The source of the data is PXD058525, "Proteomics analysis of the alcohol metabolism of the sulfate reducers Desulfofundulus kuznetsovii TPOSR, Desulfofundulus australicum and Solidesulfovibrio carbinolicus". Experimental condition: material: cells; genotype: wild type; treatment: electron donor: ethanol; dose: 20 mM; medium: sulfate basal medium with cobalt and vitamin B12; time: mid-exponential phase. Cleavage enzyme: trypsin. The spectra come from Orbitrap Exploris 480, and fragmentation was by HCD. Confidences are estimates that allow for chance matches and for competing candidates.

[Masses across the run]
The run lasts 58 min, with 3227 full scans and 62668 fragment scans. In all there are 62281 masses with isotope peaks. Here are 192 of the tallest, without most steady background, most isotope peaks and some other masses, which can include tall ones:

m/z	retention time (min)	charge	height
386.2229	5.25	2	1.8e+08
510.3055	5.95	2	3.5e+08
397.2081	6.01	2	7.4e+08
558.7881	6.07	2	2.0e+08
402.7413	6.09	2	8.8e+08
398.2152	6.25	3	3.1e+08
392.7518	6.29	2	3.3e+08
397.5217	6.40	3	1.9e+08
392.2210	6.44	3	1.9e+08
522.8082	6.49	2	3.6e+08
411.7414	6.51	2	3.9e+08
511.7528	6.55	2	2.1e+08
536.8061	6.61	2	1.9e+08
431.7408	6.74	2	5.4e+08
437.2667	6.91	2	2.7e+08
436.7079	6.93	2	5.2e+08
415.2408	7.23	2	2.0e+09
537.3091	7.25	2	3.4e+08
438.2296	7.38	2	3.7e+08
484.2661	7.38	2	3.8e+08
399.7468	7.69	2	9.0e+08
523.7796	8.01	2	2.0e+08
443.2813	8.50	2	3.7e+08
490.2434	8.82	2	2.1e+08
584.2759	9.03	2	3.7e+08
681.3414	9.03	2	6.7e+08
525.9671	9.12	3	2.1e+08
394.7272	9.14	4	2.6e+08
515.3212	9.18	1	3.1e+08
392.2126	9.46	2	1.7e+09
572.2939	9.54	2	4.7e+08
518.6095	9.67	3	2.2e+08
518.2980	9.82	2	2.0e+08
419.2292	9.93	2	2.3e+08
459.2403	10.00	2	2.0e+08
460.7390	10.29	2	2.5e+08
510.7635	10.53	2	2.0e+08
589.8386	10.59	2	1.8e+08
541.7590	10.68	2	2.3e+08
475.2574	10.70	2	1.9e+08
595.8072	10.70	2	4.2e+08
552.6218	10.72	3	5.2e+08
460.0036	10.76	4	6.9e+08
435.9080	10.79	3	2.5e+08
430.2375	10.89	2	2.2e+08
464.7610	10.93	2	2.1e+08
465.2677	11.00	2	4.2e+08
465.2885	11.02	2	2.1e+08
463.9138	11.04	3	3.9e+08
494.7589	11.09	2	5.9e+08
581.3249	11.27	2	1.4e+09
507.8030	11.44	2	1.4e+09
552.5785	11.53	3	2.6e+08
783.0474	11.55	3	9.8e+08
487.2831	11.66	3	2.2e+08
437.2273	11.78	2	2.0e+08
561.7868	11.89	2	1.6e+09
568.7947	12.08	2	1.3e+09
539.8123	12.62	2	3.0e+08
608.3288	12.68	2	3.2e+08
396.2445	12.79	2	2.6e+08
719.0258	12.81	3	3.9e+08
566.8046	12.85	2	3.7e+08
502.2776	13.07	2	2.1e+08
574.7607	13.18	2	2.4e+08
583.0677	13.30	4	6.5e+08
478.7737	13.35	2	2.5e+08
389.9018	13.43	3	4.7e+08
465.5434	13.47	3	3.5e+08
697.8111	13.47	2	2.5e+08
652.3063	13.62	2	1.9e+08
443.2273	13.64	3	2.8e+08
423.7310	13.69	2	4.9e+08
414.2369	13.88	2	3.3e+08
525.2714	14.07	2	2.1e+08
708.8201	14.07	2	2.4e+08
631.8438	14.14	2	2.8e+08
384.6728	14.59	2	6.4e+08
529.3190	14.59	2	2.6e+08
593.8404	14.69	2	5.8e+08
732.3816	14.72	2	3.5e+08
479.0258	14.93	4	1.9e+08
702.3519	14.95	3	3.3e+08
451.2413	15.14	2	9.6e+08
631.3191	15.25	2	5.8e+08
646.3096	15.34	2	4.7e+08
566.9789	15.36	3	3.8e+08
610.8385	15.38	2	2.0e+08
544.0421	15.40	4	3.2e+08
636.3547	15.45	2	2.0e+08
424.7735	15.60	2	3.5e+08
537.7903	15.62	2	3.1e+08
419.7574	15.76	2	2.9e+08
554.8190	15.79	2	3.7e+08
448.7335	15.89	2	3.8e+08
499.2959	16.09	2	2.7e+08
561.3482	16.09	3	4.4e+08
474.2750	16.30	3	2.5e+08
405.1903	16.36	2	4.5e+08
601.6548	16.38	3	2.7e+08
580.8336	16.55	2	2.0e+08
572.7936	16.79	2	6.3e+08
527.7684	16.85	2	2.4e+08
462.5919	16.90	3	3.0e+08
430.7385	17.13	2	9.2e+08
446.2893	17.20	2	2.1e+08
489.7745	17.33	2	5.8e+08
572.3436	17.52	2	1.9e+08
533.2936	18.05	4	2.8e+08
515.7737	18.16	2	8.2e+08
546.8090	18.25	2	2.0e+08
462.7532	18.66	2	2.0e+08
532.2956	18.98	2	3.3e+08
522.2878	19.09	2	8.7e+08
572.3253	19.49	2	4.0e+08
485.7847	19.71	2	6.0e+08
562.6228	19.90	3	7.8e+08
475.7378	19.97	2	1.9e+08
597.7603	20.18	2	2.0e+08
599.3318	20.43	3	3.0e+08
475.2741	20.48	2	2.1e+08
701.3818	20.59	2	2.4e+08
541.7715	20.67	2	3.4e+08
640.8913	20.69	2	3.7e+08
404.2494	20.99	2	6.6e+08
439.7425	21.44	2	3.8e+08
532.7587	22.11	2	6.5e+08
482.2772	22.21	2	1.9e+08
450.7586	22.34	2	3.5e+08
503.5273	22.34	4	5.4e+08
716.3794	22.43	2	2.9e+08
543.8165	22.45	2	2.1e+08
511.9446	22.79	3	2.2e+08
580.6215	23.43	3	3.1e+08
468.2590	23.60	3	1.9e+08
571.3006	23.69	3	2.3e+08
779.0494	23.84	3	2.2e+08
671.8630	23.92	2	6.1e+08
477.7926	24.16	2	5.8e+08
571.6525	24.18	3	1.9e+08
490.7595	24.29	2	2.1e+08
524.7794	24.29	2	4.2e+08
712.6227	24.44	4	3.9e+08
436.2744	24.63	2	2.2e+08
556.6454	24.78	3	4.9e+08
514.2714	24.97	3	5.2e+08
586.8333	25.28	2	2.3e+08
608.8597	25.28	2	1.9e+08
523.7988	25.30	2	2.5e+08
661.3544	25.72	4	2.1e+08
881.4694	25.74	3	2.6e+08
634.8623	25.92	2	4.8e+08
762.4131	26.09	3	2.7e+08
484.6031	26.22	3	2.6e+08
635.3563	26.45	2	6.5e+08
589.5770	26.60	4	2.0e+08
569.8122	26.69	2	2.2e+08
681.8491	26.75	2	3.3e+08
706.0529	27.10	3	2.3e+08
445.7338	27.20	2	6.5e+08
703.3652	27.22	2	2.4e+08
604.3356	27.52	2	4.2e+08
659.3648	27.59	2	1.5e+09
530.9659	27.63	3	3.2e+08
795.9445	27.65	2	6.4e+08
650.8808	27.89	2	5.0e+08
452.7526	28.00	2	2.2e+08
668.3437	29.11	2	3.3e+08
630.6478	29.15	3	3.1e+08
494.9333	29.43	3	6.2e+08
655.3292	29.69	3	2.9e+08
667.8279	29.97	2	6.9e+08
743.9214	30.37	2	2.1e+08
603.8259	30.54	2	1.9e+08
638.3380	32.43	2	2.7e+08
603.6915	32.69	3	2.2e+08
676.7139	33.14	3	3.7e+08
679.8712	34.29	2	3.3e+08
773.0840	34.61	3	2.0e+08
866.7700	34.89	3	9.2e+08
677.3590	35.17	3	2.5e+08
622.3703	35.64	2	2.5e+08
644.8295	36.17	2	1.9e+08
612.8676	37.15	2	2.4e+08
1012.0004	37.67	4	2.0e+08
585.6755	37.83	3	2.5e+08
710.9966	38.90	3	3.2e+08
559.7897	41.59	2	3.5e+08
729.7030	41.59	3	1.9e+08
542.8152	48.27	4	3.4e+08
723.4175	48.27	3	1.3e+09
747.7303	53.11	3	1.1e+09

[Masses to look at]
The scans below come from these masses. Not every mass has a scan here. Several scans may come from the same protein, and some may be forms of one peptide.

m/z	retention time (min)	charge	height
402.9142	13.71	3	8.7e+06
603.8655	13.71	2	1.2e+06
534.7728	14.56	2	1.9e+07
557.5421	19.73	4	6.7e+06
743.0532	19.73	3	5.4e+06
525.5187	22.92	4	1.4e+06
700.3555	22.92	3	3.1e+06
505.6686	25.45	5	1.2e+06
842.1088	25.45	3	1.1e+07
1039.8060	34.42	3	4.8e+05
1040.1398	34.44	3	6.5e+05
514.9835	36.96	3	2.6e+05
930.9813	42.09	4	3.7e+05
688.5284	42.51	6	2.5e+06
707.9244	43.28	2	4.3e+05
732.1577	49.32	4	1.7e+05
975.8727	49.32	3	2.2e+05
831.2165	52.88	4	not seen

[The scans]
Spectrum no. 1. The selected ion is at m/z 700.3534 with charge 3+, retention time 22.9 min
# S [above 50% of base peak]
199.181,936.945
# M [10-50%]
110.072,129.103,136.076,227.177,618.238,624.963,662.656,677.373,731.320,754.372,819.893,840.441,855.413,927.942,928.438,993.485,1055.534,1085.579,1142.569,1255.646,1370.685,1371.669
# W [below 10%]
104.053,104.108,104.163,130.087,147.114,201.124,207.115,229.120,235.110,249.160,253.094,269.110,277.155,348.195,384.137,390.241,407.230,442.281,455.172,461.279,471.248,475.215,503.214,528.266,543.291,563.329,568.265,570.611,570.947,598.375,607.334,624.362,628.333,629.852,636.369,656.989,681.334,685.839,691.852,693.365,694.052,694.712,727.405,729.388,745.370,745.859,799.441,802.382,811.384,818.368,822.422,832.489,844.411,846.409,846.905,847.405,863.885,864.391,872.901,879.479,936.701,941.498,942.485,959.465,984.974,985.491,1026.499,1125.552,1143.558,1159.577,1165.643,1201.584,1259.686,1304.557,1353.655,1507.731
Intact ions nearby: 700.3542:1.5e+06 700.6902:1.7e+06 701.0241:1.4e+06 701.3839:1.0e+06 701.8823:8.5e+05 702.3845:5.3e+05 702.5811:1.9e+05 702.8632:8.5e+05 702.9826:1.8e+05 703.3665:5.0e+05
Call: ILYAMHDLSNTYNRPYK
Chance of being right: 99%
Other candidates: none in contention
Identified fragments:
mz,ion
104.053,imm M
110.072,imm H
129.103,y(1)-H2O
130.087,y(1)-NH3
136.076,imm Y
147.114,y(1)
199.181,a(2)
201.124,internal LS
207.115,internal YA-CO
227.177,b(2)
229.120,internal DL
235.110,internal YA
249.160,internal LY-CO
253.094,internal HD
269.110,internal MH
277.155,internal LY
348.195,internal LYA
384.137,internal MHD
390.241,b(3)
407.230,y(3)
455.172,internal AMHD
461.279,b(4)
471.248,y(7)²⁺
503.214,internal YAMH
528.266,y(8)²⁺
563.329,y(4)
570.611,y(14)³⁺
570.947,y(14)³⁺ isotope
624.963,y(15)³⁺
628.333,y(10)²⁺
662.656,y(16)³⁺
677.373,y(5)
685.839,y(11)²⁺
729.388,b(6)
745.370,y(12)-H2O²⁺
745.859,y(12)-NH3²⁺
754.372,y(12)²⁺
811.384,y(13)-NH3²⁺
819.893,y(13)²⁺
840.441,y(6)
844.411,b(7)
846.409,y(14)-H2O²⁺
846.905,b(14)²⁺
847.405,b(14)²⁺ isotope
855.413,y(14)²⁺
927.942,y(15)-H2O²⁺
928.438,y(15)-NH3²⁺
936.945,y(15)²⁺
941.498,y(7)
984.974,y(16)-NH3²⁺
993.485,y(16)²⁺
1026.499,b(9)-H2O
1055.534,y(8)
1125.552,y(9)-NH3
1142.569,y(9)
1255.646,y(10)
1353.655,y(11)-NH3
1370.685,y(11)
1507.731,y(12)

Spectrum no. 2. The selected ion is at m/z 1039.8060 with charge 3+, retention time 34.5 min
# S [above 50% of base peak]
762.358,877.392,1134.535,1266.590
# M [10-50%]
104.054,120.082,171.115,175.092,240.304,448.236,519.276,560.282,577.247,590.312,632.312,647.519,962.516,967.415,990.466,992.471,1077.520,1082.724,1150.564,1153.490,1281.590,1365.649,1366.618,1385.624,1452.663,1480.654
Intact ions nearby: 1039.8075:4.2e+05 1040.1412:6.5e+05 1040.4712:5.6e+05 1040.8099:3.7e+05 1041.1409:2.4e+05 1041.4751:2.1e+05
Call: MAQDFSMRDAIVDGQGNFGSIDGDAAAAMR
Chance of being right: 90%
Other candidates: none in contention
Identified fragments:
mz,ion
104.054,imm M
120.082,imm F
175.092,a(2)
448.236,y(4)
519.276,y(5)
577.247,b(10)²⁺
590.312,y(6)
762.358,y(8)
877.392,y(9)
967.415,b(8)
990.466,y(10)
1077.520,y(11)
1134.535,y(12)
1153.490,b(10)
1266.590,b(11)
1281.590,y(13)
1365.649,b(12)
1385.624,y(27)-NH3²⁺
1452.663,y(15)
1480.654,b(13)

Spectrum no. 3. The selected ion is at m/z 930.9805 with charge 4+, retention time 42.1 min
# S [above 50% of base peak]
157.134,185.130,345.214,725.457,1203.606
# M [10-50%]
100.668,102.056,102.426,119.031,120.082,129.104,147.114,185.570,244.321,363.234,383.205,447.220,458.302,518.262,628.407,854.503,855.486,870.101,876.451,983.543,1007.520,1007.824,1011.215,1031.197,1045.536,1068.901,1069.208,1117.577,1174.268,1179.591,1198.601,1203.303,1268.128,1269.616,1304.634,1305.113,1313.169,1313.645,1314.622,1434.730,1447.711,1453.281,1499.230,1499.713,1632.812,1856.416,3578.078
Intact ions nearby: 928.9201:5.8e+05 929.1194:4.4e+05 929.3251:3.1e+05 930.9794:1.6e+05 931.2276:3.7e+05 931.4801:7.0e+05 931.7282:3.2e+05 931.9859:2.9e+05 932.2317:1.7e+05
Call: LAGEFLADIEKETVDFRPNYDNSLEEPAVLPTK
Chance of being right: 90%
Other candidates: none in contention
Identified fragments:
mz,ion
102.056,imm E
120.082,imm F
129.104,y(1)-H2O
147.114,y(1)
157.134,a(2)
185.130,b(2)
345.214,y(3)
363.234,y(7)²⁺
458.302,y(4)
518.262,b(5)
628.407,y(6)
725.457,y(7)
854.503,y(8)
983.543,y(9)
1007.520,b(18)-H2O²⁺
1045.536,y(18)²⁺
1117.577,y(29)³⁺
1179.591,y(31)³⁺
1203.606,b(21)-H2O²⁺
1269.616,b(22)²⁺
1304.634,b(23)-NH3²⁺

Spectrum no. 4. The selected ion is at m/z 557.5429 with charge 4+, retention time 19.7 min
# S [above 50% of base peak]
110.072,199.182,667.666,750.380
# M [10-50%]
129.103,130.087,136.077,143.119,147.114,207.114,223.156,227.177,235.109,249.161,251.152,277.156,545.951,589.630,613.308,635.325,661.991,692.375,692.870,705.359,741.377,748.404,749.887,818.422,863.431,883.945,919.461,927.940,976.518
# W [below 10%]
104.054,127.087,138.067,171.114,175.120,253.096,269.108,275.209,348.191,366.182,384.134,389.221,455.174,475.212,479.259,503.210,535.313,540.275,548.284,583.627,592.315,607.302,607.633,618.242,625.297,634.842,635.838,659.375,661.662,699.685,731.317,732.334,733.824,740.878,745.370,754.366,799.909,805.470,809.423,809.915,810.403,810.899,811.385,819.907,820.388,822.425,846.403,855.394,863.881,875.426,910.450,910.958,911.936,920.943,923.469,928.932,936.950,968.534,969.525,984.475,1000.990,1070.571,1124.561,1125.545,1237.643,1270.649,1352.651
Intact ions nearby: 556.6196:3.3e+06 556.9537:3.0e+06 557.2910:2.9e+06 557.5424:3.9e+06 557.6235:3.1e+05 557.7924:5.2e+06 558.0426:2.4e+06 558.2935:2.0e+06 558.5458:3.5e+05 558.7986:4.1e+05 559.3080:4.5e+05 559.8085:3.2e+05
Against scan 1, the neutral mass is about 128.10 Da heavier. Shared peaks include that scan's b(2) and y(1). Shifted by that mass, divided by the ion's charge: scan 1's y(5) to 805.470 (y(6) here), y(6) to 968.534 (y(7) here), y(9) to 1270.649 (y(10) here), y(10)²⁺ to 692.375 (y(11)²⁺ here), y(11)²⁺ to 749.887 (y(12)²⁺ here).
Call: ILYAMHDLSNTYNRPYKK
Chance of being right: 99%
Other candidates: none in contention
Identified fragments:
mz,ion
104.054,imm M
110.072,imm H
129.103,y(1)-H2O
130.087,y(1)-NH3
136.077,imm Y
147.114,y(1)
199.182,a(2)
207.114,internal YA-CO
227.177,b(2)
235.109,internal YA
249.161,internal LY-CO
253.096,internal HD
269.108,internal MH
275.209,y(2)
277.156,internal LY
348.191,internal LYA
366.182,internal HDL
384.134,internal MHD
389.221,internal PYK
455.174,internal AMHD
503.210,internal YAMH
545.951,y(13)³⁺
589.630,y(14)³⁺
592.315,b(5)
613.308,y(15)³⁺
635.838,y(10)²⁺
667.666,y(16)³⁺
692.375,y(11)²⁺
692.870,y(11)²⁺ isotope
705.359,y(17)³⁺
740.878,y(12)-H2O²⁺
741.377,y(12)-NH3²⁺
749.887,y(12)²⁺
805.470,y(6)
809.423,y(13)-H2O²⁺
809.915,y(13)-NH3²⁺
818.422,y(13)²⁺
875.426,y(14)-NH3²⁺
883.945,y(14)²⁺
910.450,y(15)-H2O²⁺
910.958,y(15)-NH3²⁺
919.461,y(15)²⁺
968.534,y(7)
1000.990,y(16)²⁺
1270.649,y(10)

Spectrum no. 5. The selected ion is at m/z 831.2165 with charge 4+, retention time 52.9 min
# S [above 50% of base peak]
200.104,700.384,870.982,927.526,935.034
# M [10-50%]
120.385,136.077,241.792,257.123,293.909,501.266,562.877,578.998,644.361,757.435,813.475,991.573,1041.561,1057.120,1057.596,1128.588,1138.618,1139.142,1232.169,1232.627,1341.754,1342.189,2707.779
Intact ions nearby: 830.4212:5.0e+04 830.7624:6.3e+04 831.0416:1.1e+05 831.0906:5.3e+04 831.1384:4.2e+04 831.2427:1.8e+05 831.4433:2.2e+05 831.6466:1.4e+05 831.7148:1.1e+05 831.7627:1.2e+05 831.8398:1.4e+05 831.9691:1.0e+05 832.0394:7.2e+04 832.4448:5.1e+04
Call: KTEILEDLEGINILDLIPDEDVVITLSRR
Chance of being right: 60%
Other candidates: none in contention
Identified fragments:
mz,ion
700.384,y(12)²⁺
813.475,y(14)²⁺
870.982,y(15)²⁺
927.526,y(16)²⁺
1128.588,b(10)

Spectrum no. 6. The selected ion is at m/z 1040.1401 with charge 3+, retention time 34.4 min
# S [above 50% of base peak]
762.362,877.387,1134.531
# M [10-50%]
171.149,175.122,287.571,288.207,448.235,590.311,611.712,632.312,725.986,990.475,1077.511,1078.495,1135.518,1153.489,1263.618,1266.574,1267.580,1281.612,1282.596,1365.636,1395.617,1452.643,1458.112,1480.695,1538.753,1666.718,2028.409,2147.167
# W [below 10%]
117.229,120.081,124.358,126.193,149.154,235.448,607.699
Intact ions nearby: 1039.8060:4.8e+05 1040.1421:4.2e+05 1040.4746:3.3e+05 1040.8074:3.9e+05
Call: MAQDFSMRDAIVDGQGNFGSIDGDAAAAMR isolated at M+1
Chance of being right: 90%
Other candidates: none in contention
Identified fragments:
mz,ion
120.081,imm F
175.122,y(1)
448.235,y(4)
590.311,y(6)
762.362,y(8)
877.387,y(9)
990.475,y(10)
1077.511,y(11)
1134.531,y(12)
1153.489,b(10)
1266.574,b(11)
1267.580,b(11) isotope
1281.612,y(13)
1365.636,b(12)
1395.617,y(14)
1452.643,y(15)
1480.695,b(13)

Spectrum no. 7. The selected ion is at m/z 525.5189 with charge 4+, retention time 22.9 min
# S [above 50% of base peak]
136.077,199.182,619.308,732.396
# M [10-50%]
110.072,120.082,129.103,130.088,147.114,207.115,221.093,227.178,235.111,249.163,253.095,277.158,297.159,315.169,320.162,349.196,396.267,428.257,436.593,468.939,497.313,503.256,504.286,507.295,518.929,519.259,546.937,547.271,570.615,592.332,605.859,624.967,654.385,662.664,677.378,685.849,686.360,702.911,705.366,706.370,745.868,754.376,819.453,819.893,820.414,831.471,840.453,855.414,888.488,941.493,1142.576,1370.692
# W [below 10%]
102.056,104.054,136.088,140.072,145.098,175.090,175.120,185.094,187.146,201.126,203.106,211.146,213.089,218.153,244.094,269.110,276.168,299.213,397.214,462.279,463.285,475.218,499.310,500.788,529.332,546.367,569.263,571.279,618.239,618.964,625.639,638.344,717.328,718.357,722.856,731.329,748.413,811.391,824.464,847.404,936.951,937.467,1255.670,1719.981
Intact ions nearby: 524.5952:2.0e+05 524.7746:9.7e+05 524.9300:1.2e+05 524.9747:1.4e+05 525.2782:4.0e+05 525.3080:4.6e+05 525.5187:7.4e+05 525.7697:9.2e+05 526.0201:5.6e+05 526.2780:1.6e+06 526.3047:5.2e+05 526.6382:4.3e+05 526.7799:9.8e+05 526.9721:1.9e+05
The same neutral mass as scan 1, in a different charge state and at about the same time. The peaks in common include scan 1's y(11)²⁺, y(12)²⁺, y(13)²⁺, y(14)²⁺, y(14)³⁺, y(15)²⁺, y(15)³⁺ and y(16)³⁺.
Call: ILYAMHDLSNTYNRPYK
Chance of being right: 99%
Other candidates: none in contention
Identified fragments:
mz,ion
104.054,imm M
110.072,imm H
129.103,y(1)-H2O
130.088,y(1)-NH3
136.077,imm Y
147.114,y(1)
199.182,a(2)
201.126,internal LS
207.115,internal YA-CO
227.178,b(2)
235.111,internal YA
249.163,internal LY-CO
253.095,internal HD
269.110,internal MH
277.158,internal LY
297.159,internal LSN-H2O
315.169,internal LSN
503.256,y(12)³⁺
519.259,y(8)-H2O²⁺
546.937,y(13)³⁺
547.271,y(13)³⁺ isotope
570.615,y(14)³⁺
571.279,b(10)-NH3²⁺
592.332,b(5)
624.967,y(15)³⁺
662.664,y(16)³⁺
677.378,y(5)
685.849,y(11)²⁺
745.868,y(12)-NH3²⁺
754.376,y(12)²⁺
811.391,y(13)-NH3²⁺
819.893,y(13)²⁺
840.453,y(6)
855.414,y(14)²⁺
936.951,y(15)²⁺
941.493,y(7)
1142.576,y(9)
1255.670,y(10)
1370.692,y(11)
Probable co-eluting peptide: YGVLDVETR [z=2] - y(1) 175.120, b(2) 221.093, y(2) 276.168, b(3) 320.162, y(4) 504.286, y(5) 619.308, y(6) 732.396, y(7) 831.471, y(8) 888.488

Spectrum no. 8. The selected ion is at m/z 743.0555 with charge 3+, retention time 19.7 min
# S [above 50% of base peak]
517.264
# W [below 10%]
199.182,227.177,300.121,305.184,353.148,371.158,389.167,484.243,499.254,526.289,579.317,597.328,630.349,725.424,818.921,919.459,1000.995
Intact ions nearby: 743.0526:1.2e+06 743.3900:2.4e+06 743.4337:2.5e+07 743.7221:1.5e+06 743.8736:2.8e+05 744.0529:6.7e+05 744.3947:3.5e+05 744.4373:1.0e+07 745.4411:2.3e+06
Same neutral mass as scan 4, at another charge and at about the same time. The peaks in common include scan 4's b(2), y(15)²⁺ and y(16)²⁺.
Call: ILYAMHDLSNTYNRPYKK
Chance of being right: 60%
Other candidates: none in contention
Identified fragments:
mz,ion
199.182,a(2)
227.177,b(2)
526.289,y(8)-H2O²⁺
919.459,y(15)²⁺
1000.995,y(16)²⁺

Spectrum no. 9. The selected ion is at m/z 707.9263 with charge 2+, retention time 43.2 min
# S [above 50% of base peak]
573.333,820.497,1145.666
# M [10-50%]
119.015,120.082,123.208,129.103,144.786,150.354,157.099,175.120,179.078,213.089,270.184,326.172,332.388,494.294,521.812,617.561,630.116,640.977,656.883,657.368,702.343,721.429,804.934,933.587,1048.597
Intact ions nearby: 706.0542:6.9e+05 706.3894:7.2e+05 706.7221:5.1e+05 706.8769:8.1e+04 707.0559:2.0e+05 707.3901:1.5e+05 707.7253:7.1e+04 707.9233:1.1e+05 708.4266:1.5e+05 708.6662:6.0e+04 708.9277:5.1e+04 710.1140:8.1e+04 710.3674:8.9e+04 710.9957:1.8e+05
Call: GVIPDIVINALYK
Chance of being right: 99%
Other candidates: none in contention
Identified fragments:
mz,ion
129.103,a(2)
157.099,b(2)
213.089,internal PD
270.184,b(3)
326.172,internal IPD
494.294,y(4)
573.333,y(10)²⁺
721.429,y(6)
820.497,y(7)
933.587,y(8)
1048.597,y(9)
1145.666,y(10)

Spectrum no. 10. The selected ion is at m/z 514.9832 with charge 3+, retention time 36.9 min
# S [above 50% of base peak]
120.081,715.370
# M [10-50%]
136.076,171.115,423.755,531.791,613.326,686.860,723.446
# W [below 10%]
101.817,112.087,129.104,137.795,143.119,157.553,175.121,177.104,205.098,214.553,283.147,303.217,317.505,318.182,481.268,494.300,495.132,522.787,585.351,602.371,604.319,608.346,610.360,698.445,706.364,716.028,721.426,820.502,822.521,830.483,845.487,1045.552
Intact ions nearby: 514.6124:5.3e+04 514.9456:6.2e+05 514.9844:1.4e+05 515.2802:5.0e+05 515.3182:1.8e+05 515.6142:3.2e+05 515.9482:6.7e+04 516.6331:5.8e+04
Compared with scan 9, the neutral mass is about 128.09 Da heavier. Recurring here: that scan's y(4), y(6) and y(7).
Call: KGVIPDIVINALYK
Chance of being right: 90%
Other candidates: none in contention
Identified fragments:
mz,ion
129.104,y(1)-H2O
136.076,imm Y
494.300,y(4)
608.346,y(5)
610.360,b(6)
721.426,y(6)
723.446,b(7)
820.502,y(7)
822.521,b(8)

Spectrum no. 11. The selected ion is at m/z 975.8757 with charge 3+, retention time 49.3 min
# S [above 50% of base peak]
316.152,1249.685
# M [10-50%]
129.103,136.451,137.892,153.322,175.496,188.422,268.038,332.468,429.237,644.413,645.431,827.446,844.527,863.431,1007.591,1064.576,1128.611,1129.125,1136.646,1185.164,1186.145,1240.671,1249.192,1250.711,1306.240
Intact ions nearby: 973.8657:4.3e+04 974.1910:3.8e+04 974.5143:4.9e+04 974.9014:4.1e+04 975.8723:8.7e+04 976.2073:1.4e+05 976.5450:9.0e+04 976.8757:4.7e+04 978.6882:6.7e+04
Call: SDLIQIEEELKKSYLEYSLSVIIGR
Chance of being right: 90%
Other candidates: none in contention
Identified fragments:
mz,ion
316.152,b(3)
429.237,b(4)
644.413,y(6)
844.527,y(8)
1007.591,y(9)
1128.611,y(19)²⁺
1136.646,y(10)
1185.164,y(20)²⁺
1240.671,y(21)-NH3²⁺
1249.192,y(21)²⁺
1249.685,y(21)²⁺ isotope

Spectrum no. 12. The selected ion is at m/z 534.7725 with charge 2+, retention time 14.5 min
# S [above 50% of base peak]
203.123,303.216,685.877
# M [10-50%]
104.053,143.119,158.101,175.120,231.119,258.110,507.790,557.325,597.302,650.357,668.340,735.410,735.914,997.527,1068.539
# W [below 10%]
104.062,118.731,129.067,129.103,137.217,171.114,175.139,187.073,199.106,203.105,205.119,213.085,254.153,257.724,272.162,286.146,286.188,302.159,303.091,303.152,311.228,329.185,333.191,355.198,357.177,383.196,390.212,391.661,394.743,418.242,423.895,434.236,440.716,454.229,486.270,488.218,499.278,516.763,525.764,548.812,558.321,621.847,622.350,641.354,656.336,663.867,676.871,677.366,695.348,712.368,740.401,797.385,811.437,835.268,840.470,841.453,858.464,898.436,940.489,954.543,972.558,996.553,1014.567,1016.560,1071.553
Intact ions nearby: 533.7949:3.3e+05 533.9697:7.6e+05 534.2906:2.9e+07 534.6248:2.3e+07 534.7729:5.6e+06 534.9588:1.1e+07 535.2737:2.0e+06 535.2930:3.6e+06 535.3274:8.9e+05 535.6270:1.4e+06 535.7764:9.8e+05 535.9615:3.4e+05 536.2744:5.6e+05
Call: GLTEAYTTGR
Chance of being right: 90%
Other candidates: none in contention
Identified fragments:
mz,ion
143.119,a(2)
171.114,b(2)
175.120,y(1)
254.153,b(3)-H2O
272.162,b(3)
333.191,y(3)
383.196,b(4)-H2O
434.236,y(4)
440.716,y(8)-H2O²⁺
454.229,b(5)-H2O
525.764,parent-H2O²⁺
597.302,y(5)
668.340,y(6)
797.385,y(7)
898.436,y(8)
1068.539,parent

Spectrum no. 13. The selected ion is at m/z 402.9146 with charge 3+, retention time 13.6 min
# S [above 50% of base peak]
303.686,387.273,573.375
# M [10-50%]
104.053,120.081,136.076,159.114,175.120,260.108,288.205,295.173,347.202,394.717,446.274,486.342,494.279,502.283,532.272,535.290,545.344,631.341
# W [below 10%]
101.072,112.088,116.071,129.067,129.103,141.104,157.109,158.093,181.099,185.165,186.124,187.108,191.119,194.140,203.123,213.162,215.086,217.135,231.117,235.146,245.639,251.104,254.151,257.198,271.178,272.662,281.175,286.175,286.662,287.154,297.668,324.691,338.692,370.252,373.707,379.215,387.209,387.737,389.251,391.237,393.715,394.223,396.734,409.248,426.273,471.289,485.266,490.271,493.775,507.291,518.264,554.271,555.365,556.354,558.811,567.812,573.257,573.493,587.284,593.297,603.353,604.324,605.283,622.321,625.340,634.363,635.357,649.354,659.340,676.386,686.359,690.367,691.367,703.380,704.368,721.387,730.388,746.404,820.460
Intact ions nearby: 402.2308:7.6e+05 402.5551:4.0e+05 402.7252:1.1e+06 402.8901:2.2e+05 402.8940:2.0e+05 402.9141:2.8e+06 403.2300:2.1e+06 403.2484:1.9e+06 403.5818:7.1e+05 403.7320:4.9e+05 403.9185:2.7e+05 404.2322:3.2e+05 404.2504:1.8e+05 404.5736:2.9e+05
Call: KKDYVSVVIR
Chance of being right: 99%
Other candidates: none in contention
Identified fragments:
mz,ion
112.088,imm R-NH3
129.103,b(2)²⁺
136.076,imm Y
157.109,y(1)-H2O
158.093,y(1)-NH3
159.114,internal VS-CO
175.120,y(1)
185.165,internal VI-CO
187.108,internal VS
194.140,y(3)²⁺
213.162,internal VI
257.198,b(2)
271.178,y(2)-NH3
288.205,y(2)
387.273,y(3)
409.248,y(7)-H2O²⁺
486.342,y(4)
518.264,b(4)-NH3
535.290,b(4)
555.365,y(5)-H2O
573.375,y(5)
634.363,b(5)
703.380,b(6)-H2O
704.368,b(6)-NH3
721.387,b(6)
820.460,b(7)

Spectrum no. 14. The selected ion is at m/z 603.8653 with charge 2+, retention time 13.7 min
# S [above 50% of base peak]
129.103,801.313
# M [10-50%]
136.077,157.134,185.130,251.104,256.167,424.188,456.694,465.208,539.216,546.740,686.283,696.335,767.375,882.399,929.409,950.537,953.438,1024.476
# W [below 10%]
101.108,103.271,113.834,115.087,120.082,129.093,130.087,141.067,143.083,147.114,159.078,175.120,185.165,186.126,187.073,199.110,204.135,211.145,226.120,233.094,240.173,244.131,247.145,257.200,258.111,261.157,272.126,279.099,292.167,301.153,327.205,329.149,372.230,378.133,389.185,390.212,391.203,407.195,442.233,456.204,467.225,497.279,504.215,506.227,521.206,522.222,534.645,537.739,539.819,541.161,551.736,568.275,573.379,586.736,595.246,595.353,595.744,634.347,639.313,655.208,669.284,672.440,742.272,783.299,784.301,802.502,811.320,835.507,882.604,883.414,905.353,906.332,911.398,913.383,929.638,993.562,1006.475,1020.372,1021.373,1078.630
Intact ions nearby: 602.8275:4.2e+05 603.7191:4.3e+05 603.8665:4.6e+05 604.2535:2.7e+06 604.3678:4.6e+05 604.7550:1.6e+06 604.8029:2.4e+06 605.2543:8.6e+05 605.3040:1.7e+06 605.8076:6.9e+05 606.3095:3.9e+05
The same neutral mass as scan 13, at another charge and at about the same time. Shared peaks include that scan's b(2), y(1) and y(5).
Call: KKDYVSVVIR
Chance of being right: 90%
Other candidates: none in contention
Identified fragments:
mz,ion
101.108,a(1)
136.077,imm Y
175.120,y(1)
240.173,b(2)-NH3
257.200,b(2)
372.230,b(3)
539.819,y(9)²⁺
573.379,y(5)
595.353,parent-NH3²⁺
672.440,y(6)
835.507,y(7)
950.537,y(8)
1078.630,y(9)
Probable co-eluting peptide: AIAADAGATYER [z=2] - b(2) 185.130, b(3) 256.167, b(4) 327.205, b(5) 442.233, y(3) 467.225, y(4) 568.275, y(5) 639.313, y(6) 696.335, y(7) 767.375, y(8) 882.399, y(9) 953.438, y(10) 1024.476

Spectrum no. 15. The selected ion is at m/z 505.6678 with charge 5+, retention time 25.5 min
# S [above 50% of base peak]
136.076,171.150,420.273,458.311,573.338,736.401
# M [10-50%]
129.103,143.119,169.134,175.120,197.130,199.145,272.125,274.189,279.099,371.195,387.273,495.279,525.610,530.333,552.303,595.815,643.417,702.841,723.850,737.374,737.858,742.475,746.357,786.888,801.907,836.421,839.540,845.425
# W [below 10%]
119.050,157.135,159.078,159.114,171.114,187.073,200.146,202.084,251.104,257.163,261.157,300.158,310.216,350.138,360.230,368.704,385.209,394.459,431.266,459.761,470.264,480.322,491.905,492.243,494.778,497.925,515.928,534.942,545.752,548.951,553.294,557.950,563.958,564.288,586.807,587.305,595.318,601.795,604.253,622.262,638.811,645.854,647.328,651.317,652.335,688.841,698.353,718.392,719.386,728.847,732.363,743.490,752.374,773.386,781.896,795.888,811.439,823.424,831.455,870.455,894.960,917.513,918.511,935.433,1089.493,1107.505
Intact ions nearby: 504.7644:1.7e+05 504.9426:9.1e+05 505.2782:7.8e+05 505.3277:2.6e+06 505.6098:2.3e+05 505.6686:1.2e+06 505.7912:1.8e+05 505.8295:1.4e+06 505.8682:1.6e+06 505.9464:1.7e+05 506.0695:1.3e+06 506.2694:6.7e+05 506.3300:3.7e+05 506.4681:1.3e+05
Call: VVGDVIGKYHPHGDQSVYDALVR
Chance of being right: 99%
Other candidates: none in contention
Identified fragments:
mz,ion
136.076,imm Y
159.078,internal DA-CO
171.150,a(2)
175.120,y(1)
187.073,internal DA
199.145,b(2)
251.104,internal YD-CO
257.163,y(2)-NH3
272.125,internal VGD
274.189,y(2)
279.099,internal YD
300.158,internal DAL
350.138,internal YDA
368.704,y(6)²⁺
371.195,b(4)
385.209,internal GDVI
387.273,y(3)
458.311,y(4)
470.264,b(5)
534.942,b(15)³⁺
563.958,b(16)³⁺
564.288,b(16)³⁺ isotope
573.338,y(5)
622.262,internal PHGDQS
718.392,y(6)-H2O
736.401,y(6)
801.907,b(15)²⁺
836.421,b(16)-H2O²⁺
845.425,b(16)²⁺
894.960,b(17)²⁺
Probable co-eluting peptide: GLPVIVAVNK [z=2] - b(2) 171.114, y(2) 261.157, y(4) 431.266, b(5) 480.322, y(5) 530.333, y(6) 643.417, y(8) 839.540

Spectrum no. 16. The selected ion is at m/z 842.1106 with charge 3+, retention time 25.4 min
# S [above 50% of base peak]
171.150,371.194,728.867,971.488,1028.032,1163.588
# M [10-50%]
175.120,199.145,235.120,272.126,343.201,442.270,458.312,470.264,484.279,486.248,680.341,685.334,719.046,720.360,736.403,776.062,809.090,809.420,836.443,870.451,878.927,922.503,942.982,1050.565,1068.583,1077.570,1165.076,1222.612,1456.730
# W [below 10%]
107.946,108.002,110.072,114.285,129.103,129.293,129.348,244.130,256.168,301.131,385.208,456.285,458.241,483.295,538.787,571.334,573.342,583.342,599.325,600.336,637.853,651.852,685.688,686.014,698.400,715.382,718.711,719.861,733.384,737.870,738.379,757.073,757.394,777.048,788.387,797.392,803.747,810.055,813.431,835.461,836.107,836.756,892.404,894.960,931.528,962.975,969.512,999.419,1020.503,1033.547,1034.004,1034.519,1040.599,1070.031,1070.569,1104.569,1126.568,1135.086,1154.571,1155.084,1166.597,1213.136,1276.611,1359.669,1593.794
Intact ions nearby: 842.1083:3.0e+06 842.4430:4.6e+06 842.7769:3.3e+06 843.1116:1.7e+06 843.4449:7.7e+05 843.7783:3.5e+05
Same neutral mass as scan 15, at another charge and at about the same time. Shared peaks include that scan's b(2), b(4), b(5), b(17)²⁺, y(1), y(4), y(5) and y(6).
Call: VVGDVIGKYHPHGDQSVYDALVR
Chance of being right: 99%
Other candidates: none in contention
Identified fragments:
mz,ion
110.072,imm H
171.150,a(2)
175.120,y(1)
199.145,b(2)
235.120,internal HP
256.168,b(3)
272.126,internal VGD
301.131,internal YH
343.201,a(4)
371.194,b(4)
385.208,internal GDVI
442.270,a(5)
458.312,y(4)
470.264,b(5)
486.248,internal GKYH
573.342,y(5)
583.342,b(6)
651.852,b(12)²⁺
680.341,y(12)²⁺
719.861,y(13)-H2O²⁺
720.360,y(13)-NH3²⁺
728.867,y(13)²⁺
736.403,y(6)
737.870,b(14)²⁺
776.062,y(21)³⁺
788.387,y(14)-H2O²⁺
797.392,y(14)²⁺
809.090,y(22)³⁺
809.420,y(22)³⁺ isotope
835.461,y(7)
836.107,parent-H2O³⁺
836.443,parent-NH3³⁺
878.927,y(15)²⁺
894.960,b(17)²⁺
922.503,y(8)
931.528,b(9)
942.982,y(16)²⁺
962.975,y(17)-NH3²⁺
971.488,y(17)²⁺
1028.032,y(18)²⁺
1033.547,y(9)-NH3
1034.004,b(19)²⁺
1040.599,a(10)
1050.565,y(9)
1068.583,b(10)
1077.570,y(19)²⁺
1126.568,y(20)-NH3²⁺
1135.086,y(20)²⁺
1154.571,y(21)-H2O²⁺
1155.084,y(21)-NH3²⁺
1163.588,y(21)²⁺
1166.597,b(22)-H2O²⁺
1213.136,y(22)²⁺
1222.612,y(11)
1359.669,y(12)
1456.730,y(13)
1593.794,y(14)

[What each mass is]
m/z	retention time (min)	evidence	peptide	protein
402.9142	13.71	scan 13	KKDYVSVVIR	gyrA
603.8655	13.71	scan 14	KKDYVSVVIR	gyrA
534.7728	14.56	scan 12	GLTEAYTTGR	gyrA
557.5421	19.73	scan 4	ILYAMHDLSNTYNRPYKK	gyrA
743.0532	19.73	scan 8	ILYAMHDLSNTYNRPYKK (uncertain)	gyrA, if the peptide is right
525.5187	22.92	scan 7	ILYAMHDLSNTYNRPYK	gyrA
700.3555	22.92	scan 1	ILYAMHDLSNTYNRPYK	gyrA
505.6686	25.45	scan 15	VVGDVIGKYHPHGDQSVYDALVR	gyrA
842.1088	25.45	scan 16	VVGDVIGKYHPHGDQSVYDALVR	gyrA
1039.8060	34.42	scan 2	MAQDFSMRDAIVDGQGNFGSIDGDAAAAMR	gyrA
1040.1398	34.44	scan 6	MAQDFSMRDAIVDGQGNFGSIDGDAAAAMR isolated at M+1	gyrA
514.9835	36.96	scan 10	KGVIPDIVINALYK	gyrA
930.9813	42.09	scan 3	LAGEFLADIEKETVDFRPNYDNSLEEPAVLPTK	gyrA
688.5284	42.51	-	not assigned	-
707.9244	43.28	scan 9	GVIPDIVINALYK	gyrA
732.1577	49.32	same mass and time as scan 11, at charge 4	SDLIQIEEELKKSYLEYSLSVIIGR	gyrA
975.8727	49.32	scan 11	SDLIQIEEELKKSYLEYSLSVIIGR	gyrA
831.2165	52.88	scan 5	KTEILEDLEGINILDLIPDEDVVITLSRR (uncertain)	gyrA, if the peptide is right

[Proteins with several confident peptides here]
- Scans 1, 2, 3, 4, 6, 7, 9, 10, 11, 12, 13, 14, 15 and 16: 10 peptides of DNA gyrase subunit A (gyrA, A0A4P6HF42, Solidesulfovibrio carbinolicus). These scans cover residues 2-26, 42-59, 63-115, 124-156, 222-231, 246-255 and 302-315 of its 813 residues. Scans 5 and 8 may belong here too.